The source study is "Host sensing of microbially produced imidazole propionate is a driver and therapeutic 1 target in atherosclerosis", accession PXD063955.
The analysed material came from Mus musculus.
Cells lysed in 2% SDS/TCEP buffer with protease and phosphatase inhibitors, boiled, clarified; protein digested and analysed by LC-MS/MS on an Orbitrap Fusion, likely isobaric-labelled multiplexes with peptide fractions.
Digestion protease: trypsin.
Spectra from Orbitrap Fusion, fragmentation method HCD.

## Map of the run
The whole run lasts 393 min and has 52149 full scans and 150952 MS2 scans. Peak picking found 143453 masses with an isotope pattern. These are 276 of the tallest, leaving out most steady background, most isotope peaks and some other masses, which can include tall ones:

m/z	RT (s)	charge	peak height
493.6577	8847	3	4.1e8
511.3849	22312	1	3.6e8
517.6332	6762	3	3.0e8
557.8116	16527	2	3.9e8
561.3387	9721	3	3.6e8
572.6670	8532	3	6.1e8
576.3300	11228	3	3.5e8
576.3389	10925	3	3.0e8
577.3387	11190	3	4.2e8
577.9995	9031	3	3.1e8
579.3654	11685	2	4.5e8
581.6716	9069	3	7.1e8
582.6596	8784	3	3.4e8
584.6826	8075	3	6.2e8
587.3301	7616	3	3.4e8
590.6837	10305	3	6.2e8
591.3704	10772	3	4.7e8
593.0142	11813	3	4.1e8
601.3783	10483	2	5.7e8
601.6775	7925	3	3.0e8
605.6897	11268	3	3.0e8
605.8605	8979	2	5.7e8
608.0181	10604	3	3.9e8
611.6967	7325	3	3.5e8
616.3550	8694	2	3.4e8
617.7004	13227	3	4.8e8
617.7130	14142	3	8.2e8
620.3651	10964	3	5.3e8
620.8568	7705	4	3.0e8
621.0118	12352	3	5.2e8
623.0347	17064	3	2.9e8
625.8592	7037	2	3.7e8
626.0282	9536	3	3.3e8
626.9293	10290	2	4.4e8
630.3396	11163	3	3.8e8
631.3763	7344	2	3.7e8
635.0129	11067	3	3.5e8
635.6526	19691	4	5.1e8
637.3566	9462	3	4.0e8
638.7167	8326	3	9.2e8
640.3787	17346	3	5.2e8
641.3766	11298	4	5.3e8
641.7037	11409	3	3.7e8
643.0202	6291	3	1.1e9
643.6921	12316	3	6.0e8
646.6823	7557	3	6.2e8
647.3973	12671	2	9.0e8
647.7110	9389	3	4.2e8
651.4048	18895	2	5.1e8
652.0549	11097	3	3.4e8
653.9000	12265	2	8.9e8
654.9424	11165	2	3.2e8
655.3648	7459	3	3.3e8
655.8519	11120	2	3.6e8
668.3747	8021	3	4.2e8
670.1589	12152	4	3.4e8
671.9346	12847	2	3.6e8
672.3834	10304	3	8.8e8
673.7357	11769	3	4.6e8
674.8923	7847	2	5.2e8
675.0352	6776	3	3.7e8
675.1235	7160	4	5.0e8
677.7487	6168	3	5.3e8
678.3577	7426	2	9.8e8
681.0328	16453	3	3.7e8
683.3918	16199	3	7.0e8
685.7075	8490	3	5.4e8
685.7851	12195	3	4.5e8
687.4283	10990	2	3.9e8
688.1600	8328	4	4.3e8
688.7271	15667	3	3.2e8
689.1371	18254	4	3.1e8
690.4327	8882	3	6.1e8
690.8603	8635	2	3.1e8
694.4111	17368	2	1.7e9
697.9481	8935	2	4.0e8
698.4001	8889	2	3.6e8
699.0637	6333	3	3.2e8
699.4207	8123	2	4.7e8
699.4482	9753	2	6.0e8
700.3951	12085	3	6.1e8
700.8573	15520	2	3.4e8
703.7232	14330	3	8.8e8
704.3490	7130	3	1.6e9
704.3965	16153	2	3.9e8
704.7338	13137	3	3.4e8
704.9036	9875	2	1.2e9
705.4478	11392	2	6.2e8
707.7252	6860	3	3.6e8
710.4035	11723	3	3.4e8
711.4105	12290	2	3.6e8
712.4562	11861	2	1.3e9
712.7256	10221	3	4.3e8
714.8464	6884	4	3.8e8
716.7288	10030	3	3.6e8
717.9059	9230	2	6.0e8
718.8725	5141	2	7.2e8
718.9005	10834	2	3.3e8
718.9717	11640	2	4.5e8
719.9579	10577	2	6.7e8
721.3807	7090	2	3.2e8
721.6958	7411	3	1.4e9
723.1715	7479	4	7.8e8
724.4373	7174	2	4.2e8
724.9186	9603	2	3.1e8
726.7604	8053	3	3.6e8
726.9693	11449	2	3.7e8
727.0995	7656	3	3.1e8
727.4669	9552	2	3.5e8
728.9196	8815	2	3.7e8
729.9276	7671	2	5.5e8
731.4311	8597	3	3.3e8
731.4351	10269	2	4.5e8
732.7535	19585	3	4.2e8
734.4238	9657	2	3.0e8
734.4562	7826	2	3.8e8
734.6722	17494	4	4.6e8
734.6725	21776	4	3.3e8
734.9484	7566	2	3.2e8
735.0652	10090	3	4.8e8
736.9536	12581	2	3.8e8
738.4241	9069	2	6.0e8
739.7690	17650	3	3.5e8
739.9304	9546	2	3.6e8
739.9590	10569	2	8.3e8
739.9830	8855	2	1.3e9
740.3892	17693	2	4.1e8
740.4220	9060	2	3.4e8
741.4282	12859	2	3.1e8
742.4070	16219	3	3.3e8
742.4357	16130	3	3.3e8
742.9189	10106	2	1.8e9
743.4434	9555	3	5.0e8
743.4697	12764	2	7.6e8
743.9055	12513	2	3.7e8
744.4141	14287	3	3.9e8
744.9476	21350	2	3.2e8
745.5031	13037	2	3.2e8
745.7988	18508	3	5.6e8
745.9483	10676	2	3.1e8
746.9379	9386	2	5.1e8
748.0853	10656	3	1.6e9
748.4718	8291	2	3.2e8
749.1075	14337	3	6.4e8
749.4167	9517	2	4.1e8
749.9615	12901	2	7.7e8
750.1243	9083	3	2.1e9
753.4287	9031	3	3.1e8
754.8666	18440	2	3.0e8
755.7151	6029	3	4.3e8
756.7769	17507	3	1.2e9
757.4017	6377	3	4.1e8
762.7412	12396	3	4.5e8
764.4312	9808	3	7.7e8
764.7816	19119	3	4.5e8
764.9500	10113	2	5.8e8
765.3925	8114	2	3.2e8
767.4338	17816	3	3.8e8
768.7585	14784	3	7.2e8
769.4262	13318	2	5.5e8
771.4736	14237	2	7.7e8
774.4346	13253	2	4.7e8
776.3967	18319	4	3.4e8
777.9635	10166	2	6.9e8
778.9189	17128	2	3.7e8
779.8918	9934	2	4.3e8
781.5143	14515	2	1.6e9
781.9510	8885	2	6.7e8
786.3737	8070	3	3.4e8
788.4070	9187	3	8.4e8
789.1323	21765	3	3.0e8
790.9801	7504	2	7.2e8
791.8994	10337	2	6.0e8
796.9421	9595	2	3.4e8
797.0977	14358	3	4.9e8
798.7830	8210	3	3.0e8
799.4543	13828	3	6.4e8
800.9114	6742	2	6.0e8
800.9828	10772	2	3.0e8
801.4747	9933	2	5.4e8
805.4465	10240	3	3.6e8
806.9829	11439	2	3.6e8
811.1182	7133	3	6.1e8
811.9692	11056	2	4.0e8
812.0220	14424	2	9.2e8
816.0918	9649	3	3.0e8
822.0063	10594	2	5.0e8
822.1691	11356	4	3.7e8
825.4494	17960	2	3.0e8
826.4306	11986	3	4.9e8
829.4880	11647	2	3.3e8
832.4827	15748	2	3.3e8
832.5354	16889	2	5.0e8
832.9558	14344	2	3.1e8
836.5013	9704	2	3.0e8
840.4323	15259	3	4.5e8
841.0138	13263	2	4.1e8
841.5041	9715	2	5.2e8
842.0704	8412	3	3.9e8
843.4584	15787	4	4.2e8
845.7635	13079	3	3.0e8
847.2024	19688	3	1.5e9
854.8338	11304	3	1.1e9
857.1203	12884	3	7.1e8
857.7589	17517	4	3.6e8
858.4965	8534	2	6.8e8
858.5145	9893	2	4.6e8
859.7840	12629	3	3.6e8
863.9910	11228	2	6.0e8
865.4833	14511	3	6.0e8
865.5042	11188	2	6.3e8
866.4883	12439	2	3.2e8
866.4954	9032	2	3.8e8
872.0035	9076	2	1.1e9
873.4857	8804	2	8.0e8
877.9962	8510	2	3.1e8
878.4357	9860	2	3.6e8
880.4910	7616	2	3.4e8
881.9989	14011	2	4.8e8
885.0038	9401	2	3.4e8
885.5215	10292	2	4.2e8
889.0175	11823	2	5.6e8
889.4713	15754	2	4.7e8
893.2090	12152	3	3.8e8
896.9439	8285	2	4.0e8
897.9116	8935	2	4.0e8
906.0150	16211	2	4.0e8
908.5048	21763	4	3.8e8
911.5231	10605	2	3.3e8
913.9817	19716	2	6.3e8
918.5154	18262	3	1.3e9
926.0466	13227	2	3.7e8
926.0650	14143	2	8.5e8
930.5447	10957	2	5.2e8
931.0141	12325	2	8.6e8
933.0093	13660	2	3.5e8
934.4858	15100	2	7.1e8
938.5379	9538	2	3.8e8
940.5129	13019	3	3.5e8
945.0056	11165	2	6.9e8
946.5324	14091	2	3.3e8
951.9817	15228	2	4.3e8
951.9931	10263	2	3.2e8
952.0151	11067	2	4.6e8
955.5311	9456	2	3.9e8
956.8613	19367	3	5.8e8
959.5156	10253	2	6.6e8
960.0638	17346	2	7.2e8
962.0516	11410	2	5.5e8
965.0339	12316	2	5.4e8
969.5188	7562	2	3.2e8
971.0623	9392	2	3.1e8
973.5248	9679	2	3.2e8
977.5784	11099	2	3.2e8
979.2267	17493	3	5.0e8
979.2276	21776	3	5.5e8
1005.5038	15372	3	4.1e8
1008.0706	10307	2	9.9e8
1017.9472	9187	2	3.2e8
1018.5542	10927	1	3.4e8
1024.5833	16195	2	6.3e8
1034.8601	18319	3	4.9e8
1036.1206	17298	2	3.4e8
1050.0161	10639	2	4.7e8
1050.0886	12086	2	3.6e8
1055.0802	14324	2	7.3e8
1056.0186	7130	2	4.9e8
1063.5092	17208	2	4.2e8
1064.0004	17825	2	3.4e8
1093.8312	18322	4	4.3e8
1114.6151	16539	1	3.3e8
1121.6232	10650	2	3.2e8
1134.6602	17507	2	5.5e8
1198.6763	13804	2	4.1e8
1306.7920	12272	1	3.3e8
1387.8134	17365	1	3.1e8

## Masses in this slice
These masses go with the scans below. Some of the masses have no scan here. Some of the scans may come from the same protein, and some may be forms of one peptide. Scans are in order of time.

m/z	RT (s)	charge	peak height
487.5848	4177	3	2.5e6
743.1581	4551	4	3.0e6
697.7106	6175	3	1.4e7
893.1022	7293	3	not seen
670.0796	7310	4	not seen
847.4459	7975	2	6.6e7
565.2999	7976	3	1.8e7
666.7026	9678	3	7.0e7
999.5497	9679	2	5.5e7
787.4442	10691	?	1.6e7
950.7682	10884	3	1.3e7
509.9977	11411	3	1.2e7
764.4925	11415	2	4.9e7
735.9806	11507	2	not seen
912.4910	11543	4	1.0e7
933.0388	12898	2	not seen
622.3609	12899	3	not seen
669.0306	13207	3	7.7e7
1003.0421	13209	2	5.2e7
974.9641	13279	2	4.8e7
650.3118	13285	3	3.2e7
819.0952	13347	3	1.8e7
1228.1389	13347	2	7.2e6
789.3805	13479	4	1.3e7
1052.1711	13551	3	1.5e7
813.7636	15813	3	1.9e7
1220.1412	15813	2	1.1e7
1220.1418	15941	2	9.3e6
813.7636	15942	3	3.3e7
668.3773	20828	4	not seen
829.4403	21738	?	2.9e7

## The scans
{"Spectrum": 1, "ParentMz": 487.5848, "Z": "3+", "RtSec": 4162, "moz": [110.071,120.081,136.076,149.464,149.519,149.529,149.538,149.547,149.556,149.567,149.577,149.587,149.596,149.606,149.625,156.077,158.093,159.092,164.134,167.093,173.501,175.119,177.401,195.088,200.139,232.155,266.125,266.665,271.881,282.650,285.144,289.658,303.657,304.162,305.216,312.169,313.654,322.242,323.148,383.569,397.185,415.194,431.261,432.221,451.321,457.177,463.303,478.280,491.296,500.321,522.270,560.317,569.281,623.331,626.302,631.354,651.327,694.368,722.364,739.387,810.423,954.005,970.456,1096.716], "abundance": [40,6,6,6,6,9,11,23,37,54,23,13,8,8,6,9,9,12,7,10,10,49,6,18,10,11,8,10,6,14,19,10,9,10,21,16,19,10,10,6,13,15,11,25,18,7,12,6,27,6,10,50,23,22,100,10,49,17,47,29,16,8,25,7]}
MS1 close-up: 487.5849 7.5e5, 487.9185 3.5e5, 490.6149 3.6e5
Putative IDs:
1. [+304.2071]-WC[+57.0215]AIGHQER, confident, 99%
Ion assignments:
- immonium H, 110.071
- y1-NH3, 158.093
- immonium W, 159.092
- GH-CO internal, 167.093
- y1, 175.119
- GH internal, 195.088
- HQ internal, 266.125
- y4 2+, 285.144
- y2, 304.162
- whole tag, 305.216
- y5 2+, 313.654
- GHQ internal, 323.148
- y3-NH3, 415.194
- y3, 432.221
- a1, 463.303
- b1, 491.296
- y4, 569.281
- a2, 623.331
- y5, 626.302
- b2, 651.327
- a3, 694.368
- b3, 722.364
- y6, 739.387
- y7, 810.423
- y8, 970.456

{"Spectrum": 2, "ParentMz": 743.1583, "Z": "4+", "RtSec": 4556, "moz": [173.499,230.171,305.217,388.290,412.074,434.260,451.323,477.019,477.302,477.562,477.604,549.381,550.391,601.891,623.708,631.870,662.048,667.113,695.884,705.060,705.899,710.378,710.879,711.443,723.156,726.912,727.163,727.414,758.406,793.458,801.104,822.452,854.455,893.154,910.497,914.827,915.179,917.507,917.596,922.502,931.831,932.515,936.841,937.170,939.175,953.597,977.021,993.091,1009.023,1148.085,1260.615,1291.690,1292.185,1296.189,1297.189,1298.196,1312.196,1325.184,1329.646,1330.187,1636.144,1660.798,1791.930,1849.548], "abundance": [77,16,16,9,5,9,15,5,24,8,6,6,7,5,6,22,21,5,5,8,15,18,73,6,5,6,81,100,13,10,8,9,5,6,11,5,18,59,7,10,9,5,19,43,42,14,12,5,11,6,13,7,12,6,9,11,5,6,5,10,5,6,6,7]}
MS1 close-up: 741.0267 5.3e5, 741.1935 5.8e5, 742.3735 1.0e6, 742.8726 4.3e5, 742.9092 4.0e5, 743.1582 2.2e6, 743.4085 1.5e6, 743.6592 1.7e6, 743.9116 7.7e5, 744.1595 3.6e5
Putative IDs:
1. [+304.2071]-ESK[+304.2071]PPDSSK[+304.2071]DEC[+57.0215]M[+15.9949]VK[+304.2071], confident, 99%
Ion assignments:
- whole tag, 305.217
- b1, 434.260
- y1, 451.323
- b3 2+, 477.302
- y2, 550.391
- b9 3+, 623.708
- b6 2+, 631.870
- b10 3+, 662.048
- b11 3+, 705.060
- p-CH4SO 4+, 727.163
- p-CH4SO 4+ isotope, 727.414
- b12 3+, 758.406
- y4-CH4SO, 793.458
- y9-CH4SO 2+, 822.452
- y9 2+, 854.455
- y5-CH4SO, 922.502
- b3, 953.597
- y12-CH4SO 2+, 977.021
- y12 2+, 1009.023

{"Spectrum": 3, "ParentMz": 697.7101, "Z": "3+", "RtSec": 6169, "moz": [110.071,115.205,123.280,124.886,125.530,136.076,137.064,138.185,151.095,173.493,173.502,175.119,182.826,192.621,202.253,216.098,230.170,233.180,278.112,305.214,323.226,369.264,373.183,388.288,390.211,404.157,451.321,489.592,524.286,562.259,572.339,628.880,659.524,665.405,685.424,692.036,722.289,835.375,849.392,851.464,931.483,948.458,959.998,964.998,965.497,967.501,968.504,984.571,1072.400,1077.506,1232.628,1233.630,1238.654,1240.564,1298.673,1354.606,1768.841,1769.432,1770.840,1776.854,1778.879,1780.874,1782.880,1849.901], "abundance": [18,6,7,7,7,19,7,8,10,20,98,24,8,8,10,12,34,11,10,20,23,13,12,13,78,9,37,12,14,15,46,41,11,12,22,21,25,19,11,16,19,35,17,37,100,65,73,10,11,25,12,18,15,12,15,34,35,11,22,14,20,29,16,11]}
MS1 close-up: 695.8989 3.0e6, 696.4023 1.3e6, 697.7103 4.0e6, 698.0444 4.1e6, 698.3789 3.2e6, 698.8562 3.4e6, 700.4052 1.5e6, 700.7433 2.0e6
Putative IDs:
1. [+304.2071]-K[+304.2071]NYELLC[+57.0215]GDNTR, confident, 99%
Ion assignments:
- immonium Y, 136.076
- y1, 175.119
- whole tag, 305.214
- b1 2+, 369.264
- y3-NH3, 373.183
- y3, 390.211
- y5, 562.259
- b4 2+, 572.339
- b5 2+, 628.880
- b6 2+, 685.424
- p-NH3 3+, 692.036
- y6, 722.289
- y7, 835.375
- b9 2+, 851.464
- y8, 948.458
- y9, 1077.506
- y10, 1240.564
- y11, 1354.606

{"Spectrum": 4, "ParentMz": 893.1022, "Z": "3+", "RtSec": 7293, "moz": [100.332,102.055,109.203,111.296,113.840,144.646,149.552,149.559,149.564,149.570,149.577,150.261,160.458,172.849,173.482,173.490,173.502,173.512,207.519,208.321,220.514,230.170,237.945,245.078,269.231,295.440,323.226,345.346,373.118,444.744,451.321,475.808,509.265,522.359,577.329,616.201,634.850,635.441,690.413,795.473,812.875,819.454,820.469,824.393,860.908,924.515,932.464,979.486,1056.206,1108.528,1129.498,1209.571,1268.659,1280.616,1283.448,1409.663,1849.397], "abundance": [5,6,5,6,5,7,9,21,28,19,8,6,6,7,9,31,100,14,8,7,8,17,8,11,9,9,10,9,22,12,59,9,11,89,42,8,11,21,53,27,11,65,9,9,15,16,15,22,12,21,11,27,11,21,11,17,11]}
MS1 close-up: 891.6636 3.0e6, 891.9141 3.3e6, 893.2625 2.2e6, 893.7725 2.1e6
Putative IDs:
1. [+304.2071]-SGGAIEC[+57.0215]ETAENTEEC[+57.0215]IAK[+304.2071], confident, 99%
Ion assignments:
- immonium E, 102.055
- y1, 451.321
- y2, 522.359
- b4, 577.329
- y3, 635.441
- b5, 690.413
- y4, 795.473
- b6, 819.454
- y5, 924.515
- b7, 979.486
- b8, 1108.528
- b9, 1209.571
- y8, 1268.659
- b10, 1280.616
- b11, 1409.663

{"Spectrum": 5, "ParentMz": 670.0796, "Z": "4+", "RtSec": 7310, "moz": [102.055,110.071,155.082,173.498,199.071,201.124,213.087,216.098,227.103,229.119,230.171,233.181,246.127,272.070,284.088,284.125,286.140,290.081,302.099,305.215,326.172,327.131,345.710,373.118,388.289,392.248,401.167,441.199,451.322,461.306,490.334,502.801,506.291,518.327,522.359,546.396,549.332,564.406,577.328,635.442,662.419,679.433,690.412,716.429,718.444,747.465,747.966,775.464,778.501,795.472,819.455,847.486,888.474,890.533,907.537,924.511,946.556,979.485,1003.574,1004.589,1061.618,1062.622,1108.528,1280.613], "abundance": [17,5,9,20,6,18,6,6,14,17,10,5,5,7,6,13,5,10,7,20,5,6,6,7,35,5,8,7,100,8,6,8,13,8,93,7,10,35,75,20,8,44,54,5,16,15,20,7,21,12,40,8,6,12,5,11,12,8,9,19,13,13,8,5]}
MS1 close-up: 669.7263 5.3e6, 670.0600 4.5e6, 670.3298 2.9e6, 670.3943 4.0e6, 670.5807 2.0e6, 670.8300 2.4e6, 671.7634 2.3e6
Same neutral mass as scan 4, in a different charge state and at about the same time. Shared peaks include scan 4's b7, b8, b10, y1, y2, y3, y4 and y5.
Putative IDs:
1. [+304.2071]-SGGAIEC[+57.0215]ETAENTEEC[+57.0215]IAK[+304.2071], confident, 99%
Ion assignments:
- immonium E, 102.055
- NT internal, 216.098
- EC[+57.0215]-H2O internal, 272.070
- EC[+57.0215] internal, 290.081
- whole tag, 305.215
- b1, 392.248
- y1, 451.322
- b3, 506.291
- y2, 522.359
- a4, 549.332
- b4, 577.328
- y3, 635.442
- a5, 662.419
- b5, 690.412
- y4, 795.472
- b6, 819.455
- y5, 924.511
- b7, 979.485
- b8, 1108.528
- b10, 1280.613

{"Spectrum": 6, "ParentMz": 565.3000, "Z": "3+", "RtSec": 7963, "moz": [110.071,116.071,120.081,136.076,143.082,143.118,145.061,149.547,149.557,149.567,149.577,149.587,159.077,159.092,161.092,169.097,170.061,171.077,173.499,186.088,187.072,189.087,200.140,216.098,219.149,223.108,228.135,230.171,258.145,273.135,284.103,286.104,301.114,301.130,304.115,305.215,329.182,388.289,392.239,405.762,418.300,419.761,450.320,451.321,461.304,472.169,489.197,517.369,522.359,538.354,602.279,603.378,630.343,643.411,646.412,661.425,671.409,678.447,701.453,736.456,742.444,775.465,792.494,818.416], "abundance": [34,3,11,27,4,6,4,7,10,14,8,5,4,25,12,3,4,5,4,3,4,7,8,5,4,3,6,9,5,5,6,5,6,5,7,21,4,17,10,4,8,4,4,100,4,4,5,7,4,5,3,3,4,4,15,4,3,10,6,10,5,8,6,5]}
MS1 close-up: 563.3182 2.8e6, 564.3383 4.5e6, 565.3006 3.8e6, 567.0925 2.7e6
Putative IDs:
1. TSDANINWNNLK[+304.2071], confident, 99%
Ion assignments:
- immonium W, 159.092
- a2, 161.092
- b2-H2O, 171.077
- b2, 189.087
- b3-H2O, 286.104
- DAN internal, 301.114
- b3, 304.115
- whole tag, 305.215
- y1, 451.321
- b5-NH3, 472.169
- b5, 489.197
- b6, 602.279
- y3-NH3, 661.425
- y3, 678.447
- y4-NH3, 775.465
- y4, 792.494

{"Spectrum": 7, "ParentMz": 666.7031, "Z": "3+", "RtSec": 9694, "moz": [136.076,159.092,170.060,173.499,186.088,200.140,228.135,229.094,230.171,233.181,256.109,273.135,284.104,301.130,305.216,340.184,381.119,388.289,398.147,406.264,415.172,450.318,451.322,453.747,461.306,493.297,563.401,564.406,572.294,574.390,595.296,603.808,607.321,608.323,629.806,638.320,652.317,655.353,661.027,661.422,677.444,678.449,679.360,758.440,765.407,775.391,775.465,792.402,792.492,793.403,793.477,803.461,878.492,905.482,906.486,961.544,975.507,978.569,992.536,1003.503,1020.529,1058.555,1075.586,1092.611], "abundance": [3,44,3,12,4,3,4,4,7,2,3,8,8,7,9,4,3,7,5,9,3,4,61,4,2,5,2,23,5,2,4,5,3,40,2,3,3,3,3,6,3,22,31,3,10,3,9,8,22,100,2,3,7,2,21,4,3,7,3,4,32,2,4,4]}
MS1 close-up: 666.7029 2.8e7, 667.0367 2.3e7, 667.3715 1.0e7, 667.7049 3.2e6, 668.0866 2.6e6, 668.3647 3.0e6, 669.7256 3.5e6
Against scan 6, the neutral mass is about 304.21 Da heavier. Recurring here: that scan's y1, y3 and y4. Shifted by that mass: scan 6's b2 to 493.297, b3 to 608.323, b5 to 793.403, b6 to 906.486.
Putative IDs:
1. [+304.2071]-TSDANINWNNLK[+304.2071], confident, 99%
Ion assignments:
- immonium W, 159.092
- AN internal, 186.088
- NI-CO internal, 200.140
- NI internal, 228.135
- NN internal, 229.094
- NW-CO internal, 273.135
- NW internal, 301.130
- whole tag, 305.216
- b1, 406.264
- NWN internal, 415.172
- y1, 451.322
- b2, 493.297
- y2, 564.406
- b3, 608.323
- p-NH3 3+, 661.027
- y3-NH3, 661.422
- y3, 678.449
- b4, 679.360
- a5, 765.407
- b5-H2O, 775.391
- y4-NH3, 775.465
- y4, 792.492
- b5, 793.403
- a6, 878.492
- b6, 906.486
- y5-NH3, 961.544
- y5, 978.569
- a7, 992.536
- b7-NH3, 1003.503
- b7, 1020.529
- y6-NH3, 1075.586
- y6, 1092.611

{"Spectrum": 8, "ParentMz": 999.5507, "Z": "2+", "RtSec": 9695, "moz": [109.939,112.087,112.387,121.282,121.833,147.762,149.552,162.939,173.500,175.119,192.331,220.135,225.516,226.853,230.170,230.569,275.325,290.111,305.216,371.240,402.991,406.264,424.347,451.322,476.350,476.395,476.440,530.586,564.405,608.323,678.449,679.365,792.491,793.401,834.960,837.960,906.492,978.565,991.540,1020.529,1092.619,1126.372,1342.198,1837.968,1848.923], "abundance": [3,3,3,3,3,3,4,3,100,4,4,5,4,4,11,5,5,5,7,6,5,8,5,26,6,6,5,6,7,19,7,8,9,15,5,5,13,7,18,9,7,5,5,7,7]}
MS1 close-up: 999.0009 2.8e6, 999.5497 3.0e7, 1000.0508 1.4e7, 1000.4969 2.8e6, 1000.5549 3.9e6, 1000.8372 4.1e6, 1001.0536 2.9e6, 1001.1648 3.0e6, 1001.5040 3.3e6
The same neutral mass as scan 7, at another charge and at about the same time. Recurring here: that scan's b6, b7, y1, y2, y3, y4, y5 and y6.
Putative IDs:
1. [+304.2071]-TSDANINWNNLK[+304.2071], confident, 99%
Ion assignments:
- whole tag, 305.216
- b1, 406.264
- y1, 451.322
- y2, 564.405
- b3, 608.323
- y3, 678.449
- b4, 679.365
- y4, 792.491
- b5, 793.401
- b6, 906.492
- y5, 978.565
- b7, 1020.529
- y6, 1092.619

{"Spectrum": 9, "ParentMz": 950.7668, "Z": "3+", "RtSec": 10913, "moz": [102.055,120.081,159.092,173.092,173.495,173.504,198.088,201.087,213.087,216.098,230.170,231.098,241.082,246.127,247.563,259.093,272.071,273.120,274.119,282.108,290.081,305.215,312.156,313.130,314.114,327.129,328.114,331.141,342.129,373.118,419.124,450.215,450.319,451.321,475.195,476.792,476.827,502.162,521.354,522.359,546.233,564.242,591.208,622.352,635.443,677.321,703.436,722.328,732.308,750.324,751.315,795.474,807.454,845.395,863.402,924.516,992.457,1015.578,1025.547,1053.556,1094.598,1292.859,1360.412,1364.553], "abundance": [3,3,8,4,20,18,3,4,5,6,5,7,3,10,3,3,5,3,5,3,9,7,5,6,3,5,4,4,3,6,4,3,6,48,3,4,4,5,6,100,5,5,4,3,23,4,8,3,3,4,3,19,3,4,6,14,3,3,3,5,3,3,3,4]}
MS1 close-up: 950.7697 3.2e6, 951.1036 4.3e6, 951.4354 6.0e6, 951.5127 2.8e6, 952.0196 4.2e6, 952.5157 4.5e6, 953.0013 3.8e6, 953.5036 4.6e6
Relative to scan 5, this peptide measures about 172.99 Da heavier. The peaks in common include that scan's y1, y2, y3, y4 and y5. Shifted by that mass: that scan's b4 to 750.324 (b8 here), b5 to 863.402 (b9 here), b6 to 992.457 (b10 here).
Putative IDs:
1. WSGFSGGAIEC[+57.0215]ETAENTEEC[+57.0215]IAK[+304.2071], confident, 99%
Ion assignments:
- immonium E, 102.055
- immonium F, 120.081
- immonium W, 159.092
- TA internal, 173.092
- NT-H2O internal, 198.088
- AE internal, 201.087
- ET-H2O internal, 213.087
- NT internal, 216.098
- ET internal, 231.098
- EE-H2O internal, 241.082
- a2, 246.127
- EE internal, 259.093
- EC[+57.0215]-H2O internal, 272.071
- SGGA internal, 273.120
- b2, 274.119
- EC[+57.0215] internal, 290.081
- whole tag, 305.215
- b3-H2O, 313.130
- b3, 331.141
- EC[+57.0215]E internal, 419.124
- y1, 451.321
- y2, 522.359
- y3, 635.443
- a8, 722.328
- b8-H2O, 732.308
- b8, 750.324
- y4, 795.474
- b9-H2O, 845.395
- b9, 863.402
- y5, 924.516
- b10, 992.457
- y6, 1053.556
- b13-H2O, 1364.553

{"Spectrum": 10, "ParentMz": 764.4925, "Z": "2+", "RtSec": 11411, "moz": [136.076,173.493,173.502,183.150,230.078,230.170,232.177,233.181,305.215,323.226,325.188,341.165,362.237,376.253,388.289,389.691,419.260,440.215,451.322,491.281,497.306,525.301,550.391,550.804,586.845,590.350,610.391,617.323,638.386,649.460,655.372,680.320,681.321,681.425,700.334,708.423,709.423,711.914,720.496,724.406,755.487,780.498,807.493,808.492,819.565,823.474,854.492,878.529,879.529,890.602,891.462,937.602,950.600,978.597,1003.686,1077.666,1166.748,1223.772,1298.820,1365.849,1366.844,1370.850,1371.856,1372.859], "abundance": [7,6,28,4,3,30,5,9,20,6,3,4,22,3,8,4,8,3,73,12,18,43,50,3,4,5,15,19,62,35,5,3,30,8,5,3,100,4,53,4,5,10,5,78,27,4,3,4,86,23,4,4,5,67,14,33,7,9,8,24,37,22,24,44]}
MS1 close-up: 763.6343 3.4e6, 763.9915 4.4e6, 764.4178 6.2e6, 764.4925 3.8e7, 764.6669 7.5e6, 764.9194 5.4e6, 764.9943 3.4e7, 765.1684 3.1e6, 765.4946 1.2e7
Putative IDs:
1. [+304.2071]-GYLAVAVVK[+304.2071], confident, 99%
Ion assignments:
- immonium Y, 136.076
- whole tag, 305.215
- b1, 362.237
- y1, 451.322
- a2, 497.306
- b2, 525.301
- y2, 550.391
- a3, 610.391
- b3, 638.386
- y3, 649.460
- a4, 681.425
- b4, 709.423
- y4, 720.496
- p-H2O 2+, 755.487
- a5, 780.498
- b5, 808.492
- y5, 819.565
- b6, 879.529
- y6, 890.602
- a7, 950.600
- b7, 978.597
- y7, 1003.686
- b8, 1077.666
- y8, 1166.748

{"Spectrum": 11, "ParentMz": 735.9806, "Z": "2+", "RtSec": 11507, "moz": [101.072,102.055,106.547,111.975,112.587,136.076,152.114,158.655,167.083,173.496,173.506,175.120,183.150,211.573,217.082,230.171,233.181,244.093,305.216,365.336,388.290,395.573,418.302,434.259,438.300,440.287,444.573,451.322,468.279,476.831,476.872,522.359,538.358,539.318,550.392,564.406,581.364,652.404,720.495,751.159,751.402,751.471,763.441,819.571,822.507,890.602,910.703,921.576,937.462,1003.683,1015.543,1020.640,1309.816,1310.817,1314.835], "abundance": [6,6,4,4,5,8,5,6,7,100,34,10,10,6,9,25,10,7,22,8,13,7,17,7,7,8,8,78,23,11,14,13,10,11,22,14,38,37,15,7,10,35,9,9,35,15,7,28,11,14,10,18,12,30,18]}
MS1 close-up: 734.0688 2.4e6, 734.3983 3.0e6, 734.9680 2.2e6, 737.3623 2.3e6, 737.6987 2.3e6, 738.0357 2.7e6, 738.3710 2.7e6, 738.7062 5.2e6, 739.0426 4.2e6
Compared with scan 10, the neutral mass is about 57.02 Da lighter. Shared peaks include scan 10's y1, y2, y4, y5, y6 and y7. Shifted by that mass: that scan's b2 to 468.279 (b1 here), b3 to 581.364 (b2 here), b4 to 652.404 (b3 here), b5 to 751.471 (b4 here), b6 to 822.507 (b5 here).
Putative IDs:
1. [+304.2071]-YLAVAVVK[+304.2071], confident, 99%
Ion assignments:
- immonium Y, 136.076
- whole tag, 305.216
- a1, 440.287
- y1, 451.322
- b1, 468.279
- y2, 550.392
- b2, 581.364
- b3, 652.404
- y4, 720.495
- b4, 751.471
- y5, 819.571
- b5, 822.507
- y6, 890.602
- b6, 921.576
- y7, 1003.683
- b7, 1020.640

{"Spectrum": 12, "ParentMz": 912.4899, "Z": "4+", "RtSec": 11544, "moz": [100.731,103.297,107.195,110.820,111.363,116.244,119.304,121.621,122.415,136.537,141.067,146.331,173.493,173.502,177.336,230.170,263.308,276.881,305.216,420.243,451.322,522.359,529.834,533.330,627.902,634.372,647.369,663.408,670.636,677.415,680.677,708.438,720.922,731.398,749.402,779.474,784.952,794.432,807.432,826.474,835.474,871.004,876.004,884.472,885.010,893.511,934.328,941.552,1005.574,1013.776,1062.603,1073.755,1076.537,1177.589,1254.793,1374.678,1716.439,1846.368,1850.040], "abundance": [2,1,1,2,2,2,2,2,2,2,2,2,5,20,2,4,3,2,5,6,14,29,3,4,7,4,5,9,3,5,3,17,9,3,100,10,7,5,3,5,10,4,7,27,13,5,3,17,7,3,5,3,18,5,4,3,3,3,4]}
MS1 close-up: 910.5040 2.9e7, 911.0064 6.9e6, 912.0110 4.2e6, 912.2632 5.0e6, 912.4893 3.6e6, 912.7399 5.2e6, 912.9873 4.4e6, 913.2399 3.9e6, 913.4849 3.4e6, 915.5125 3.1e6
Putative IDs:
1. [+304.2071]-GDVAFVK[+304.2071]DQTVIQNTDGNNNEAWAK[+304.2071], confident, 98%
Ion assignments:
- whole tag, 305.216
- y1, 451.322
- y2, 522.359
- b4, 647.369
- b7 2+, 663.408
- y3, 708.438
- b8 2+, 720.922
- y4, 779.474
- b9 2+, 784.952
- b5, 794.432
- b10-H2O 2+, 826.474
- b10 2+, 835.474
- b11-H2O 2+, 876.004
- b11 2+, 885.010
- b6, 893.511
- b12 2+, 941.552
- b13 2+, 1005.574
- b14 2+, 1062.603

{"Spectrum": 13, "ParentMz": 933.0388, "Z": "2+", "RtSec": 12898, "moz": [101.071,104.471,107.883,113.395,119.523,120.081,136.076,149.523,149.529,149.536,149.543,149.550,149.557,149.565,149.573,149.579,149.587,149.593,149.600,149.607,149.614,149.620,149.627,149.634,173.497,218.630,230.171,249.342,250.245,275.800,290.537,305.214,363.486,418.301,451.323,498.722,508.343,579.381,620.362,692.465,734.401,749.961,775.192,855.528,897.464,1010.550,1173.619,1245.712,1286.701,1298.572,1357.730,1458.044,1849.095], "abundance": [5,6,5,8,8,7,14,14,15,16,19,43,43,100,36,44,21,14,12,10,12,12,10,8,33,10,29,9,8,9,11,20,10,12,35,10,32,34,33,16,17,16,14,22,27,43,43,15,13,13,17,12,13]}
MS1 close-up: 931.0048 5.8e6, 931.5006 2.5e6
Putative IDs:
1. [+304.2071]-SLDGGYLYIAGK[+304.2071], confident, 98%
Ion assignments:
- immonium Y, 136.076
- whole tag, 305.214
- y1, 451.323
- y2, 508.343
- y3, 579.381
- b3, 620.362
- y4, 692.465
- b5, 734.401
- y5, 855.528
- b6, 897.464
- b7, 1010.550
- b8, 1173.619
- y9, 1245.712
- b9, 1286.701
- b10, 1357.730

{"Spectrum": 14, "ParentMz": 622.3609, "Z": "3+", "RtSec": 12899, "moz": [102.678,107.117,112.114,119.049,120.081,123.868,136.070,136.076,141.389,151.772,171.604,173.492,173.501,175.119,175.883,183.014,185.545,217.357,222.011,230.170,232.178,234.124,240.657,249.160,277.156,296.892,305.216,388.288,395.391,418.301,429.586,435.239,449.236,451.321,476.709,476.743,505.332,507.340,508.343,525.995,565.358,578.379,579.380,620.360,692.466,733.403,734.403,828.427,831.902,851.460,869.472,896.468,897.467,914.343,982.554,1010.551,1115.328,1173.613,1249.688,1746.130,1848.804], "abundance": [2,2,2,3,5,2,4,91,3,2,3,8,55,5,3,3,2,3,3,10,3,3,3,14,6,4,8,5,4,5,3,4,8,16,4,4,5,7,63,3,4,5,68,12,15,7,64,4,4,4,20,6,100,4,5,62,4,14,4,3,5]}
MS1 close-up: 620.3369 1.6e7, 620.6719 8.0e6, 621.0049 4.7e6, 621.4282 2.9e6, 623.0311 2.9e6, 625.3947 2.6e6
Same neutral mass as scan 13, in a different charge state and at about the same time. Shared peaks include scan 13's b5, b6, b7, b8, y1, y2, y3 and y4.
Putative IDs:
1. [+304.2071]-SLDGGYLYIAGK[+304.2071], confident, 98%
Ion assignments:
- immonium Y, 136.076
- YL-CO internal, 249.160
- YL internal, 277.156
- whole tag, 305.216
- y1, 451.321
- b2, 505.332
- y2, 508.343
- y3, 579.380
- b3, 620.360
- y4, 692.466
- b5, 734.403
- a6, 869.472
- b6, 897.467
- a7, 982.554
- b7, 1010.551
- b8, 1173.613

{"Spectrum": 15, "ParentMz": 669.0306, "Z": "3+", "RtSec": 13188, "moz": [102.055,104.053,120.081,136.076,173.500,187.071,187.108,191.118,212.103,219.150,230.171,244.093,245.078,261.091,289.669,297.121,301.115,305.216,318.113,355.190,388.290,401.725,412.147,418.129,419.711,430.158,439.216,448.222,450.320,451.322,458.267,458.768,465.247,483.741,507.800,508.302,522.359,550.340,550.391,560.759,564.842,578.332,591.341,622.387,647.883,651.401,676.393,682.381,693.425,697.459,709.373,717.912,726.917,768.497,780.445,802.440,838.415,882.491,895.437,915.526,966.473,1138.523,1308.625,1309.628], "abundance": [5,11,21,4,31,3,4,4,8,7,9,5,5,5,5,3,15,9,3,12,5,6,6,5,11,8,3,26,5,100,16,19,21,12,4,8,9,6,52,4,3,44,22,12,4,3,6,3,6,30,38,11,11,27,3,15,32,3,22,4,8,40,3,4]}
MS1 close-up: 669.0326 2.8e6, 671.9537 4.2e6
Putative IDs:
1. [+304.2071]-C[+57.0215]LMEGAGDVAFVK[+304.2071], confident, 99%
Ion assignments:
- immonium E, 102.055
- immonium M, 104.053
- immonium F, 120.081
- EG internal, 187.071
- AGD internal, 244.093
- ME internal, 261.091
- GAGD internal, 301.115
- whole tag, 305.216
- MEG internal, 318.113
- y1, 451.322
- b1, 465.247
- a2, 550.340
- y2, 550.391
- b2, 578.332
- y3, 697.459
- b3, 709.373
- y4, 768.497
- b4, 838.415
- b5, 895.437
- b6, 966.473
- b8, 1138.523
- b10, 1308.625
- b10 isotope, 1309.628

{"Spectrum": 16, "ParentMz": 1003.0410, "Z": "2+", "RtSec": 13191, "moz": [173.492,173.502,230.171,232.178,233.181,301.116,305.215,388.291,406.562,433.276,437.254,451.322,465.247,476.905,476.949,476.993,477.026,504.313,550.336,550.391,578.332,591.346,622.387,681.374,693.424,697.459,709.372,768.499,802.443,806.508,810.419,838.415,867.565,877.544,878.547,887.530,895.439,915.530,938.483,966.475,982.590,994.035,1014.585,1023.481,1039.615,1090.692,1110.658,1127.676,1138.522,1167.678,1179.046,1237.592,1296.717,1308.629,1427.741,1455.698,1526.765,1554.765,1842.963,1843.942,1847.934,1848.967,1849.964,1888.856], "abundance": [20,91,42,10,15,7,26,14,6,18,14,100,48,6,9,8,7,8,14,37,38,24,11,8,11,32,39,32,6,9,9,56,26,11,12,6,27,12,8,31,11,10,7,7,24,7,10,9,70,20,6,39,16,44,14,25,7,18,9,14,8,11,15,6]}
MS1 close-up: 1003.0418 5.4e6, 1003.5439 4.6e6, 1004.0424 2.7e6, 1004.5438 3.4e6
Same neutral mass as scan 15, at another charge and at about the same time. Shared peaks include scan 15's b5, b6, b8, b10, y1, y2, y3 and y4.
Putative IDs:
1. [+304.2071]-C[+57.0215]LMEGAGDVAFVK[+304.2071], confident, 99%
Ion assignments:
- GAGD internal, 301.116
- whole tag, 305.215
- a1, 437.254
- y1, 451.322
- b1, 465.247
- a2, 550.336
- y2, 550.391
- b2, 578.332
- a3, 681.374
- y3, 697.459
- b3, 709.372
- y4, 768.499
- a4, 810.419
- b4, 838.415
- y5, 867.565
- b5, 895.439
- a6, 938.483
- b6, 966.475
- y6, 982.590
- p-H2O 2+, 994.035
- y7, 1039.615
- y8, 1110.658
- b8, 1138.522
- y9, 1167.678
- b9, 1237.592
- y10, 1296.717
- b10, 1308.629
- b11, 1455.698
- a12, 1526.765
- b12, 1554.765

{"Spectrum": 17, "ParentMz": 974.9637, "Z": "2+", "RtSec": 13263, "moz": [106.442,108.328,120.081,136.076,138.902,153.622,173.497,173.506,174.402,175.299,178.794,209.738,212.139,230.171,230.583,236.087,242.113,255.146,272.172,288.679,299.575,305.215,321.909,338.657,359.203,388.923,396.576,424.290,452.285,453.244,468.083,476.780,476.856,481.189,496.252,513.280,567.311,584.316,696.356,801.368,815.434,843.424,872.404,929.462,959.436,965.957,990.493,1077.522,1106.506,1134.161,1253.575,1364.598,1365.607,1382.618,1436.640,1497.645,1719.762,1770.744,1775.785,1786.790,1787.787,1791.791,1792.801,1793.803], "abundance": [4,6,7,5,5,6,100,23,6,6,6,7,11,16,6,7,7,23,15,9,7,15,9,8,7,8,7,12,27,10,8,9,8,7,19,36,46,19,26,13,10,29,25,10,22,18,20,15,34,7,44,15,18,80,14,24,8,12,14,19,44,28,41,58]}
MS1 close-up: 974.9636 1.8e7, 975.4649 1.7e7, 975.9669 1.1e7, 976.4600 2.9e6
Putative IDs:
1. [+304.2071]-FDEFFSAGC[+57.0215]APGSPR, confident, 99%
Ion assignments:
- immonium F, 120.081
- PGS internal, 242.113
- y2-NH3, 255.146
- y2, 272.172
- whole tag, 305.215
- y3, 359.203
- a1, 424.290
- b1, 452.285
- y5-NH3, 496.252
- y5, 513.280
- b2, 567.311
- y6, 584.316
- b3, 696.356
- y8, 801.368
- b4, 843.424
- y9, 872.404
- y10, 959.436
- p-H2O 2+, 965.957
- b5, 990.493
- b6, 1077.522
- y11, 1106.506
- y12, 1253.575
- y13-H2O, 1364.598
- b9, 1365.607
- y13, 1382.618
- b10, 1436.640
- y14, 1497.645

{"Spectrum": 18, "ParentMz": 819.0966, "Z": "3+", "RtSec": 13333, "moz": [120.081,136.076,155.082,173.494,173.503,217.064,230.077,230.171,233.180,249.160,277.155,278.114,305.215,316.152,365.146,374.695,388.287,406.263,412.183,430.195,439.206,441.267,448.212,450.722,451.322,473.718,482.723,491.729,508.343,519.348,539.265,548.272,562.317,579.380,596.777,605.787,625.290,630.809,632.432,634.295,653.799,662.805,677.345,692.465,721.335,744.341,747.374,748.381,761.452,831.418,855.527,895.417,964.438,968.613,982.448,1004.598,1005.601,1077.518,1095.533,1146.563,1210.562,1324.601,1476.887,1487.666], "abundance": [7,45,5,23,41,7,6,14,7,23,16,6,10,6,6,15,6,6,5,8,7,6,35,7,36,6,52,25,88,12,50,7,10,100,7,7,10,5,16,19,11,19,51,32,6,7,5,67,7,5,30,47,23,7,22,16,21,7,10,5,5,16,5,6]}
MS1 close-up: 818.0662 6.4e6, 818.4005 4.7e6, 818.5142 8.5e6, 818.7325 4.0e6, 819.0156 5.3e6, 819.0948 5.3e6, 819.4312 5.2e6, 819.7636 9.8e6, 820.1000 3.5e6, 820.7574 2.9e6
Against scan 13, the neutral mass is about 590.20 Da heavier. Shared peaks include that scan's y1, y2, y3, y4 and y5. Moved by the same mass: scan 13's b3 to 1210.562 (b9 here), b5 to 1324.601 (b11 here), b6 to 1487.666 (b12 here).
Putative IDs:
1. [+304.2071]-GEADAM[+15.9949]SLDGGYLYIAGK[+304.2071], confident, 99%
Ion assignments:
- immonium Y, 136.076
- DGG internal, 230.077
- YL-CO internal, 249.160
- YL internal, 277.155
- GGY internal, 278.114
- whole tag, 305.215
- SLD internal, 316.152
- y1, 451.322
- y2, 508.343
- b3, 562.317
- y3, 579.380
- b4, 677.345
- y4, 692.465
- b5, 748.381
- b6-CH4SO, 831.418
- y5, 855.527
- b6, 895.417
- b7-H2O, 964.438
- y6, 968.613
- b7, 982.448
- b8-H2O, 1077.518
- b8, 1095.533
- b9-CH4SO, 1146.563
- b9, 1210.562
- b11, 1324.601
- b12, 1487.666

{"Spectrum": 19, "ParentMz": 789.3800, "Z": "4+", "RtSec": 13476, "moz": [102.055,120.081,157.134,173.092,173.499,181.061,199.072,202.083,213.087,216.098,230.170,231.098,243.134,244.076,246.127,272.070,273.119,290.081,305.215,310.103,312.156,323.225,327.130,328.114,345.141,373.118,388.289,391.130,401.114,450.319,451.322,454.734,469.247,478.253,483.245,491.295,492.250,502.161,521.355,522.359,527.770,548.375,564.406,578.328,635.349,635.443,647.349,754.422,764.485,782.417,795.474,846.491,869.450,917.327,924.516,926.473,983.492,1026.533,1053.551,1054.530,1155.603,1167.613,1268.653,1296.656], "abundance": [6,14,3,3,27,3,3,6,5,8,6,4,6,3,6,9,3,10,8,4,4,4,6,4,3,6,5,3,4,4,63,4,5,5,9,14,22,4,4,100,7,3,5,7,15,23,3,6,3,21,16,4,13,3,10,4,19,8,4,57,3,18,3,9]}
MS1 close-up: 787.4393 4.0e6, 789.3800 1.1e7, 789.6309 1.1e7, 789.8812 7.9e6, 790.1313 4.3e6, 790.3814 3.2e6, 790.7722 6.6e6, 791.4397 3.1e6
Compared with scan 9, the neutral mass is about 304.21 Da heavier. Recurring here: scan 9's y1, y2, y3, y4, y5 and y6. Shifted by that mass: that scan's b2 to 578.328, b3 to 635.349, b8 to 1054.530, b9 to 1167.613, b10 to 1296.656.
Putative IDs:
1. [+304.2071]-WSGFSGGAIEC[+57.0215]ETAENTEEC[+57.0215]IAK[+304.2071], confident, 99%
Ion assignments:
- immonium E, 102.055
- immonium F, 120.081
- TA internal, 173.092
- SGG internal, 202.083
- ET-H2O internal, 213.087
- NT internal, 216.098
- ET internal, 231.098
- IE internal, 243.134
- EC[+57.0215]-H2O internal, 272.070
- SGGA internal, 273.119
- EC[+57.0215] internal, 290.081
- whole tag, 305.215
- ENT-H2O internal, 327.130
- ENT internal, 345.141
- C[+57.0215]ET-H2O internal, 373.118
- C[+57.0215]ET internal, 391.130
- y1, 451.322
- b1, 491.295
- y2, 522.359
- b2, 578.328
- b3, 635.349
- y3, 635.443
- a4, 754.422
- b4, 782.417
- y4, 795.474
- b5, 869.450
- y5, 924.516
- b6, 926.473
- b7, 983.492
- a8, 1026.533
- y6, 1053.551
- b8, 1054.530
- b9, 1167.613
- y8, 1268.653
- b10, 1296.656

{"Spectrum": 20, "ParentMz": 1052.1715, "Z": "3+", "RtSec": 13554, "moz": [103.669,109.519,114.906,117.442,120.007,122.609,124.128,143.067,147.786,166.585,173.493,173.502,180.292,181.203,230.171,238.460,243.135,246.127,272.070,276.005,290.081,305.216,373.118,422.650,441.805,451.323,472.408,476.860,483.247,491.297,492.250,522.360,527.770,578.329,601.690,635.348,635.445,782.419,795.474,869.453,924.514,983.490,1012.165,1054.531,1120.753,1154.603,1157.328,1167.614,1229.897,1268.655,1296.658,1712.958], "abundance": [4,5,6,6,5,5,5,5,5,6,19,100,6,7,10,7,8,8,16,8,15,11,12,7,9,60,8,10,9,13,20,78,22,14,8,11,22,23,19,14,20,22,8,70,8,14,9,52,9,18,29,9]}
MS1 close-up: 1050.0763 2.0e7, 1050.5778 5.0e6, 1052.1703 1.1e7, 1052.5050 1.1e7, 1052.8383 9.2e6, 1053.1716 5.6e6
Same neutral mass as scan 19, in a different charge state. The peaks in common include that scan's b9, b10, y1, y2, y3, y4, y5 and y8.
Putative IDs:
1. [+304.2071]-WSGFSGGAIEC[+57.0215]ETAENTEEC[+57.0215]IAK[+304.2071], confident, 99%
Ion assignments:
- IE internal, 243.135
- EC[+57.0215]-H2O internal, 272.070
- EC[+57.0215] internal, 290.081
- whole tag, 305.216
- y1, 451.323
- b1, 491.297
- y2, 522.360
- b2, 578.329
- b3, 635.348
- y3, 635.445
- b4, 782.419
- y4, 795.474
- b5, 869.453
- y5, 924.514
- b7, 983.490
- b8, 1054.531
- y7, 1154.603
- b9, 1167.614
- y8, 1268.655
- b10, 1296.658

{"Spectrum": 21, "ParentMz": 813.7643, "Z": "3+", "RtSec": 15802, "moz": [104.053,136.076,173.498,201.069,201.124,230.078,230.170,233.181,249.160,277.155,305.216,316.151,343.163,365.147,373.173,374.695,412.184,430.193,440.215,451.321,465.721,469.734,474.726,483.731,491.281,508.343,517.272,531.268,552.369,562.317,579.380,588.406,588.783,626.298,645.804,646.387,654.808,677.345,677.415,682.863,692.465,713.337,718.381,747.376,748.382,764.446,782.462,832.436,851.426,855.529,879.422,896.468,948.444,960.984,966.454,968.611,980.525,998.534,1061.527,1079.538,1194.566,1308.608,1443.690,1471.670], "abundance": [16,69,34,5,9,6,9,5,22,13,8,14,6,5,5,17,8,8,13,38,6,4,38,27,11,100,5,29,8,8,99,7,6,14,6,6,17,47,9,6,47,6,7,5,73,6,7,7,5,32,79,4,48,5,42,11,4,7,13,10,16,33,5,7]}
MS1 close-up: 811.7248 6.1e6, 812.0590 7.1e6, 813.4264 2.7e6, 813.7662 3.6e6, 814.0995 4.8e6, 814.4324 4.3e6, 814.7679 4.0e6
Against scan 18, the neutral mass is about 16.00 Da lighter. Shared peaks include scan 18's b4, b5, y1, y2, y3, y4, y5 and y6. Moved by the same mass: scan 18's b6 to 879.422, b7 to 966.454, b8 to 1079.538, b9 to 1194.566, b11 to 1308.608.
Putative IDs:
1. [+304.2071]-GEADAMSLDGGYLYIAGK[+304.2071], confident, 99%
Ion assignments:
- immonium M, 104.053
- immonium Y, 136.076
- SL internal, 201.124
- DGG internal, 230.078
- YL-CO internal, 249.160
- YL internal, 277.155
- whole tag, 305.216
- SLD internal, 316.151
- LDGG internal, 343.163
- SLDG internal, 373.173
- y1, 451.321
- b2, 491.281
- y2, 508.343
- b3, 562.317
- y3, 579.380
- b4, 677.345
- y4, 692.465
- b5, 748.382
- a6, 851.426
- y5, 855.529
- b6, 879.422
- b7-H2O, 948.444
- b7, 966.454
- y6, 968.611
- b8-H2O, 1061.527
- b8, 1079.538
- b9, 1194.566
- b11, 1308.608
- b12, 1471.670

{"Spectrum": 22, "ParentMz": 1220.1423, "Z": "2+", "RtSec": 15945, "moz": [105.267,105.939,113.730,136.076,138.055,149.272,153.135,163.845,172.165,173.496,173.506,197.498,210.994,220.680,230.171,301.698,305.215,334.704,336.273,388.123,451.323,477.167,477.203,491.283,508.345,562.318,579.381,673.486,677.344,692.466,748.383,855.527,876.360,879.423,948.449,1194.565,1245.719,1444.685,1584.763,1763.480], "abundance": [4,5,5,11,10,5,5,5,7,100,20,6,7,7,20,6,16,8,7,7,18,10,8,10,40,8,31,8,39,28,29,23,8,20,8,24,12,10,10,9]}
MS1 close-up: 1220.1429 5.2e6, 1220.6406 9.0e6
Same neutral mass as scan 21, in a different charge state, but 2 min later. The peaks in common include that scan's b5, b6, b9, y1, y2, y3, y4 and y5.
Putative IDs:
1. [+304.2071]-GEADAMSLDGGYLYIAGK[+304.2071], confident, 99%
Ion assignments:
- immonium Y, 136.076
- whole tag, 305.215
- y1, 451.323
- b2, 491.283
- y2, 508.345
- b3, 562.318
- y3, 579.381
- b4, 677.344
- y4, 692.466
- b5, 748.383
- y5, 855.527
- b6, 879.423
- b7-H2O, 948.449
- b9, 1194.565
- y9, 1245.719
- b13, 1584.763

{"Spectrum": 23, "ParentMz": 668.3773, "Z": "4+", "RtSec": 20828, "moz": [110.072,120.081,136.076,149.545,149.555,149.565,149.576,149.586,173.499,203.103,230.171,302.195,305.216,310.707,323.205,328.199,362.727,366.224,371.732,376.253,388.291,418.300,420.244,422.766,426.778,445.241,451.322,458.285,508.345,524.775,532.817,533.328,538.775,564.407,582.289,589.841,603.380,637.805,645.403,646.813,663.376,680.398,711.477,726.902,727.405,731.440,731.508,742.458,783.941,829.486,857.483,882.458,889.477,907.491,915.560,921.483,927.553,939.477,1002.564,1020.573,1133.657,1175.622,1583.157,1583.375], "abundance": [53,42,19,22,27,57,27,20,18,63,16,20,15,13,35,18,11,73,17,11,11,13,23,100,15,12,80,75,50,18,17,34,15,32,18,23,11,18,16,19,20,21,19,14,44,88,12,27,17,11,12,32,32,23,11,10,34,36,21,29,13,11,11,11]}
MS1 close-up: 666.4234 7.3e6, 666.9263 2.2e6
Putative IDs:
1. [+304.2071]-DK[+304.2071]PDNFQLFQSPHGK[+304.2071], confident, 99%
Ion assignments:
- immonium H, 110.072
- immonium F, 120.081
- whole tag, 305.216
- y3 2+, 323.205
- y4 2+, 371.732
- b1, 420.244
- b2 2+, 426.778
- y1, 451.322
- y2, 508.345
- b4 2+, 532.817
- b5 2+, 589.841
- y3, 645.403
- b6 2+, 663.376
- b7 2+, 727.405
- y4, 742.458
- b8 2+, 783.941
- y5, 829.486
- b9 2+, 857.483

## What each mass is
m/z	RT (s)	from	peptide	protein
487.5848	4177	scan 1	[+304.2071]-WC[+57.0215]AIGHQER	TF of Bos taurus, a contaminant
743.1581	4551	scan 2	[+304.2071]-ESK[+304.2071]PPDSSK[+304.2071]DEC[+57.0215]M[+15.9949]VK[+304.2071]	TF of Bos taurus, a contaminant
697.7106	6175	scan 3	[+304.2071]-K[+304.2071]NYELLC[+57.0215]GDNTR	TF of Bos taurus, a contaminant
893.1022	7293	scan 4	[+304.2071]-SGGAIEC[+57.0215]ETAENTEEC[+57.0215]IAK[+304.2071]	TF of Bos taurus, a contaminant
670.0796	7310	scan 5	[+304.2071]-SGGAIEC[+57.0215]ETAENTEEC[+57.0215]IAK[+304.2071]	TF of Bos taurus, a contaminant
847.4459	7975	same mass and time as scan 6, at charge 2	TSDANINWNNLK[+304.2071]	TF of Bos taurus, a contaminant
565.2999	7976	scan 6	TSDANINWNNLK[+304.2071]	TF of Bos taurus, a contaminant
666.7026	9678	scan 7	[+304.2071]-TSDANINWNNLK[+304.2071]	TF of Bos taurus, a contaminant
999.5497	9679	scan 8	[+304.2071]-TSDANINWNNLK[+304.2071]	TF of Bos taurus, a contaminant
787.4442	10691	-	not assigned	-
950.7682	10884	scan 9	WSGFSGGAIEC[+57.0215]ETAENTEEC[+57.0215]IAK[+304.2071]	TF of Bos taurus, a contaminant
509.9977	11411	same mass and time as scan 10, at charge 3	[+304.2071]-GYLAVAVVK[+304.2071]	TF of Bos taurus, a contaminant
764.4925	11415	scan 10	[+304.2071]-GYLAVAVVK[+304.2071]	TF of Bos taurus, a contaminant
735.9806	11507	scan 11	[+304.2071]-YLAVAVVK[+304.2071]	TF of Bos taurus, a contaminant
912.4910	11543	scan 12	[+304.2071]-GDVAFVK[+304.2071]DQTVIQNTDGNNNEAWAK[+304.2071]	TF of Bos taurus, a contaminant
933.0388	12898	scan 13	[+304.2071]-SLDGGYLYIAGK[+304.2071]	TF of Bos taurus, a contaminant
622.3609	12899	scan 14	[+304.2071]-SLDGGYLYIAGK[+304.2071]	TF of Bos taurus, a contaminant
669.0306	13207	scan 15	[+304.2071]-C[+57.0215]LMEGAGDVAFVK[+304.2071]	TF of Bos taurus, a contaminant
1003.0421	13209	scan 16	[+304.2071]-C[+57.0215]LMEGAGDVAFVK[+304.2071]	TF of Bos taurus, a contaminant
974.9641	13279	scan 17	[+304.2071]-FDEFFSAGC[+57.0215]APGSPR	TF of Bos taurus, a contaminant
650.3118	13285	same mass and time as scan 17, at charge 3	[+304.2071]-FDEFFSAGC[+57.0215]APGSPR	TF of Bos taurus, a contaminant
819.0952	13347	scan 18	[+304.2071]-GEADAM[+15.9949]SLDGGYLYIAGK[+304.2071]	TF of Bos taurus, a contaminant
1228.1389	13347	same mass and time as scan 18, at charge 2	[+304.2071]-GEADAM[+15.9949]SLDGGYLYIAGK[+304.2071]	TF of Bos taurus, a contaminant
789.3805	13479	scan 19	[+304.2071]-WSGFSGGAIEC[+57.0215]ETAENTEEC[+57.0215]IAK[+304.2071]	TF of Bos taurus, a contaminant
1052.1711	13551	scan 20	[+304.2071]-WSGFSGGAIEC[+57.0215]ETAENTEEC[+57.0215]IAK[+304.2071]	TF of Bos taurus, a contaminant
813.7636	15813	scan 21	[+304.2071]-GEADAMSLDGGYLYIAGK[+304.2071]	TF of Bos taurus, a contaminant
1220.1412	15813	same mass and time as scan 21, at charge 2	[+304.2071]-GEADAMSLDGGYLYIAGK[+304.2071]	TF of Bos taurus, a contaminant
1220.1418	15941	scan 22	[+304.2071]-GEADAMSLDGGYLYIAGK[+304.2071]	TF of Bos taurus, a contaminant
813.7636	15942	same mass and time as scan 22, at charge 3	[+304.2071]-GEADAMSLDGGYLYIAGK[+304.2071]	TF of Bos taurus, a contaminant
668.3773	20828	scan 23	[+304.2071]-DK[+304.2071]PDNFQLFQSPHGK[+304.2071]	TF of Bos taurus, a contaminant
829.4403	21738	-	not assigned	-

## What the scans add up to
- Scans 1, 2, 3, 4, 5, 6, 7, 8, 9, 10, 11, 12, 13, 14, 15, 16, 17, 18, 19, 20, 21, 22 and 23: 14 peptides of Serotransferrin (TF, Q29443, Bos taurus), a common contaminant. These scans cover residues 217-229, 244-255, 300-314, 351-374, 380-402, 406-423, 448-468, 499-513 and 554-578 of its 704 residues.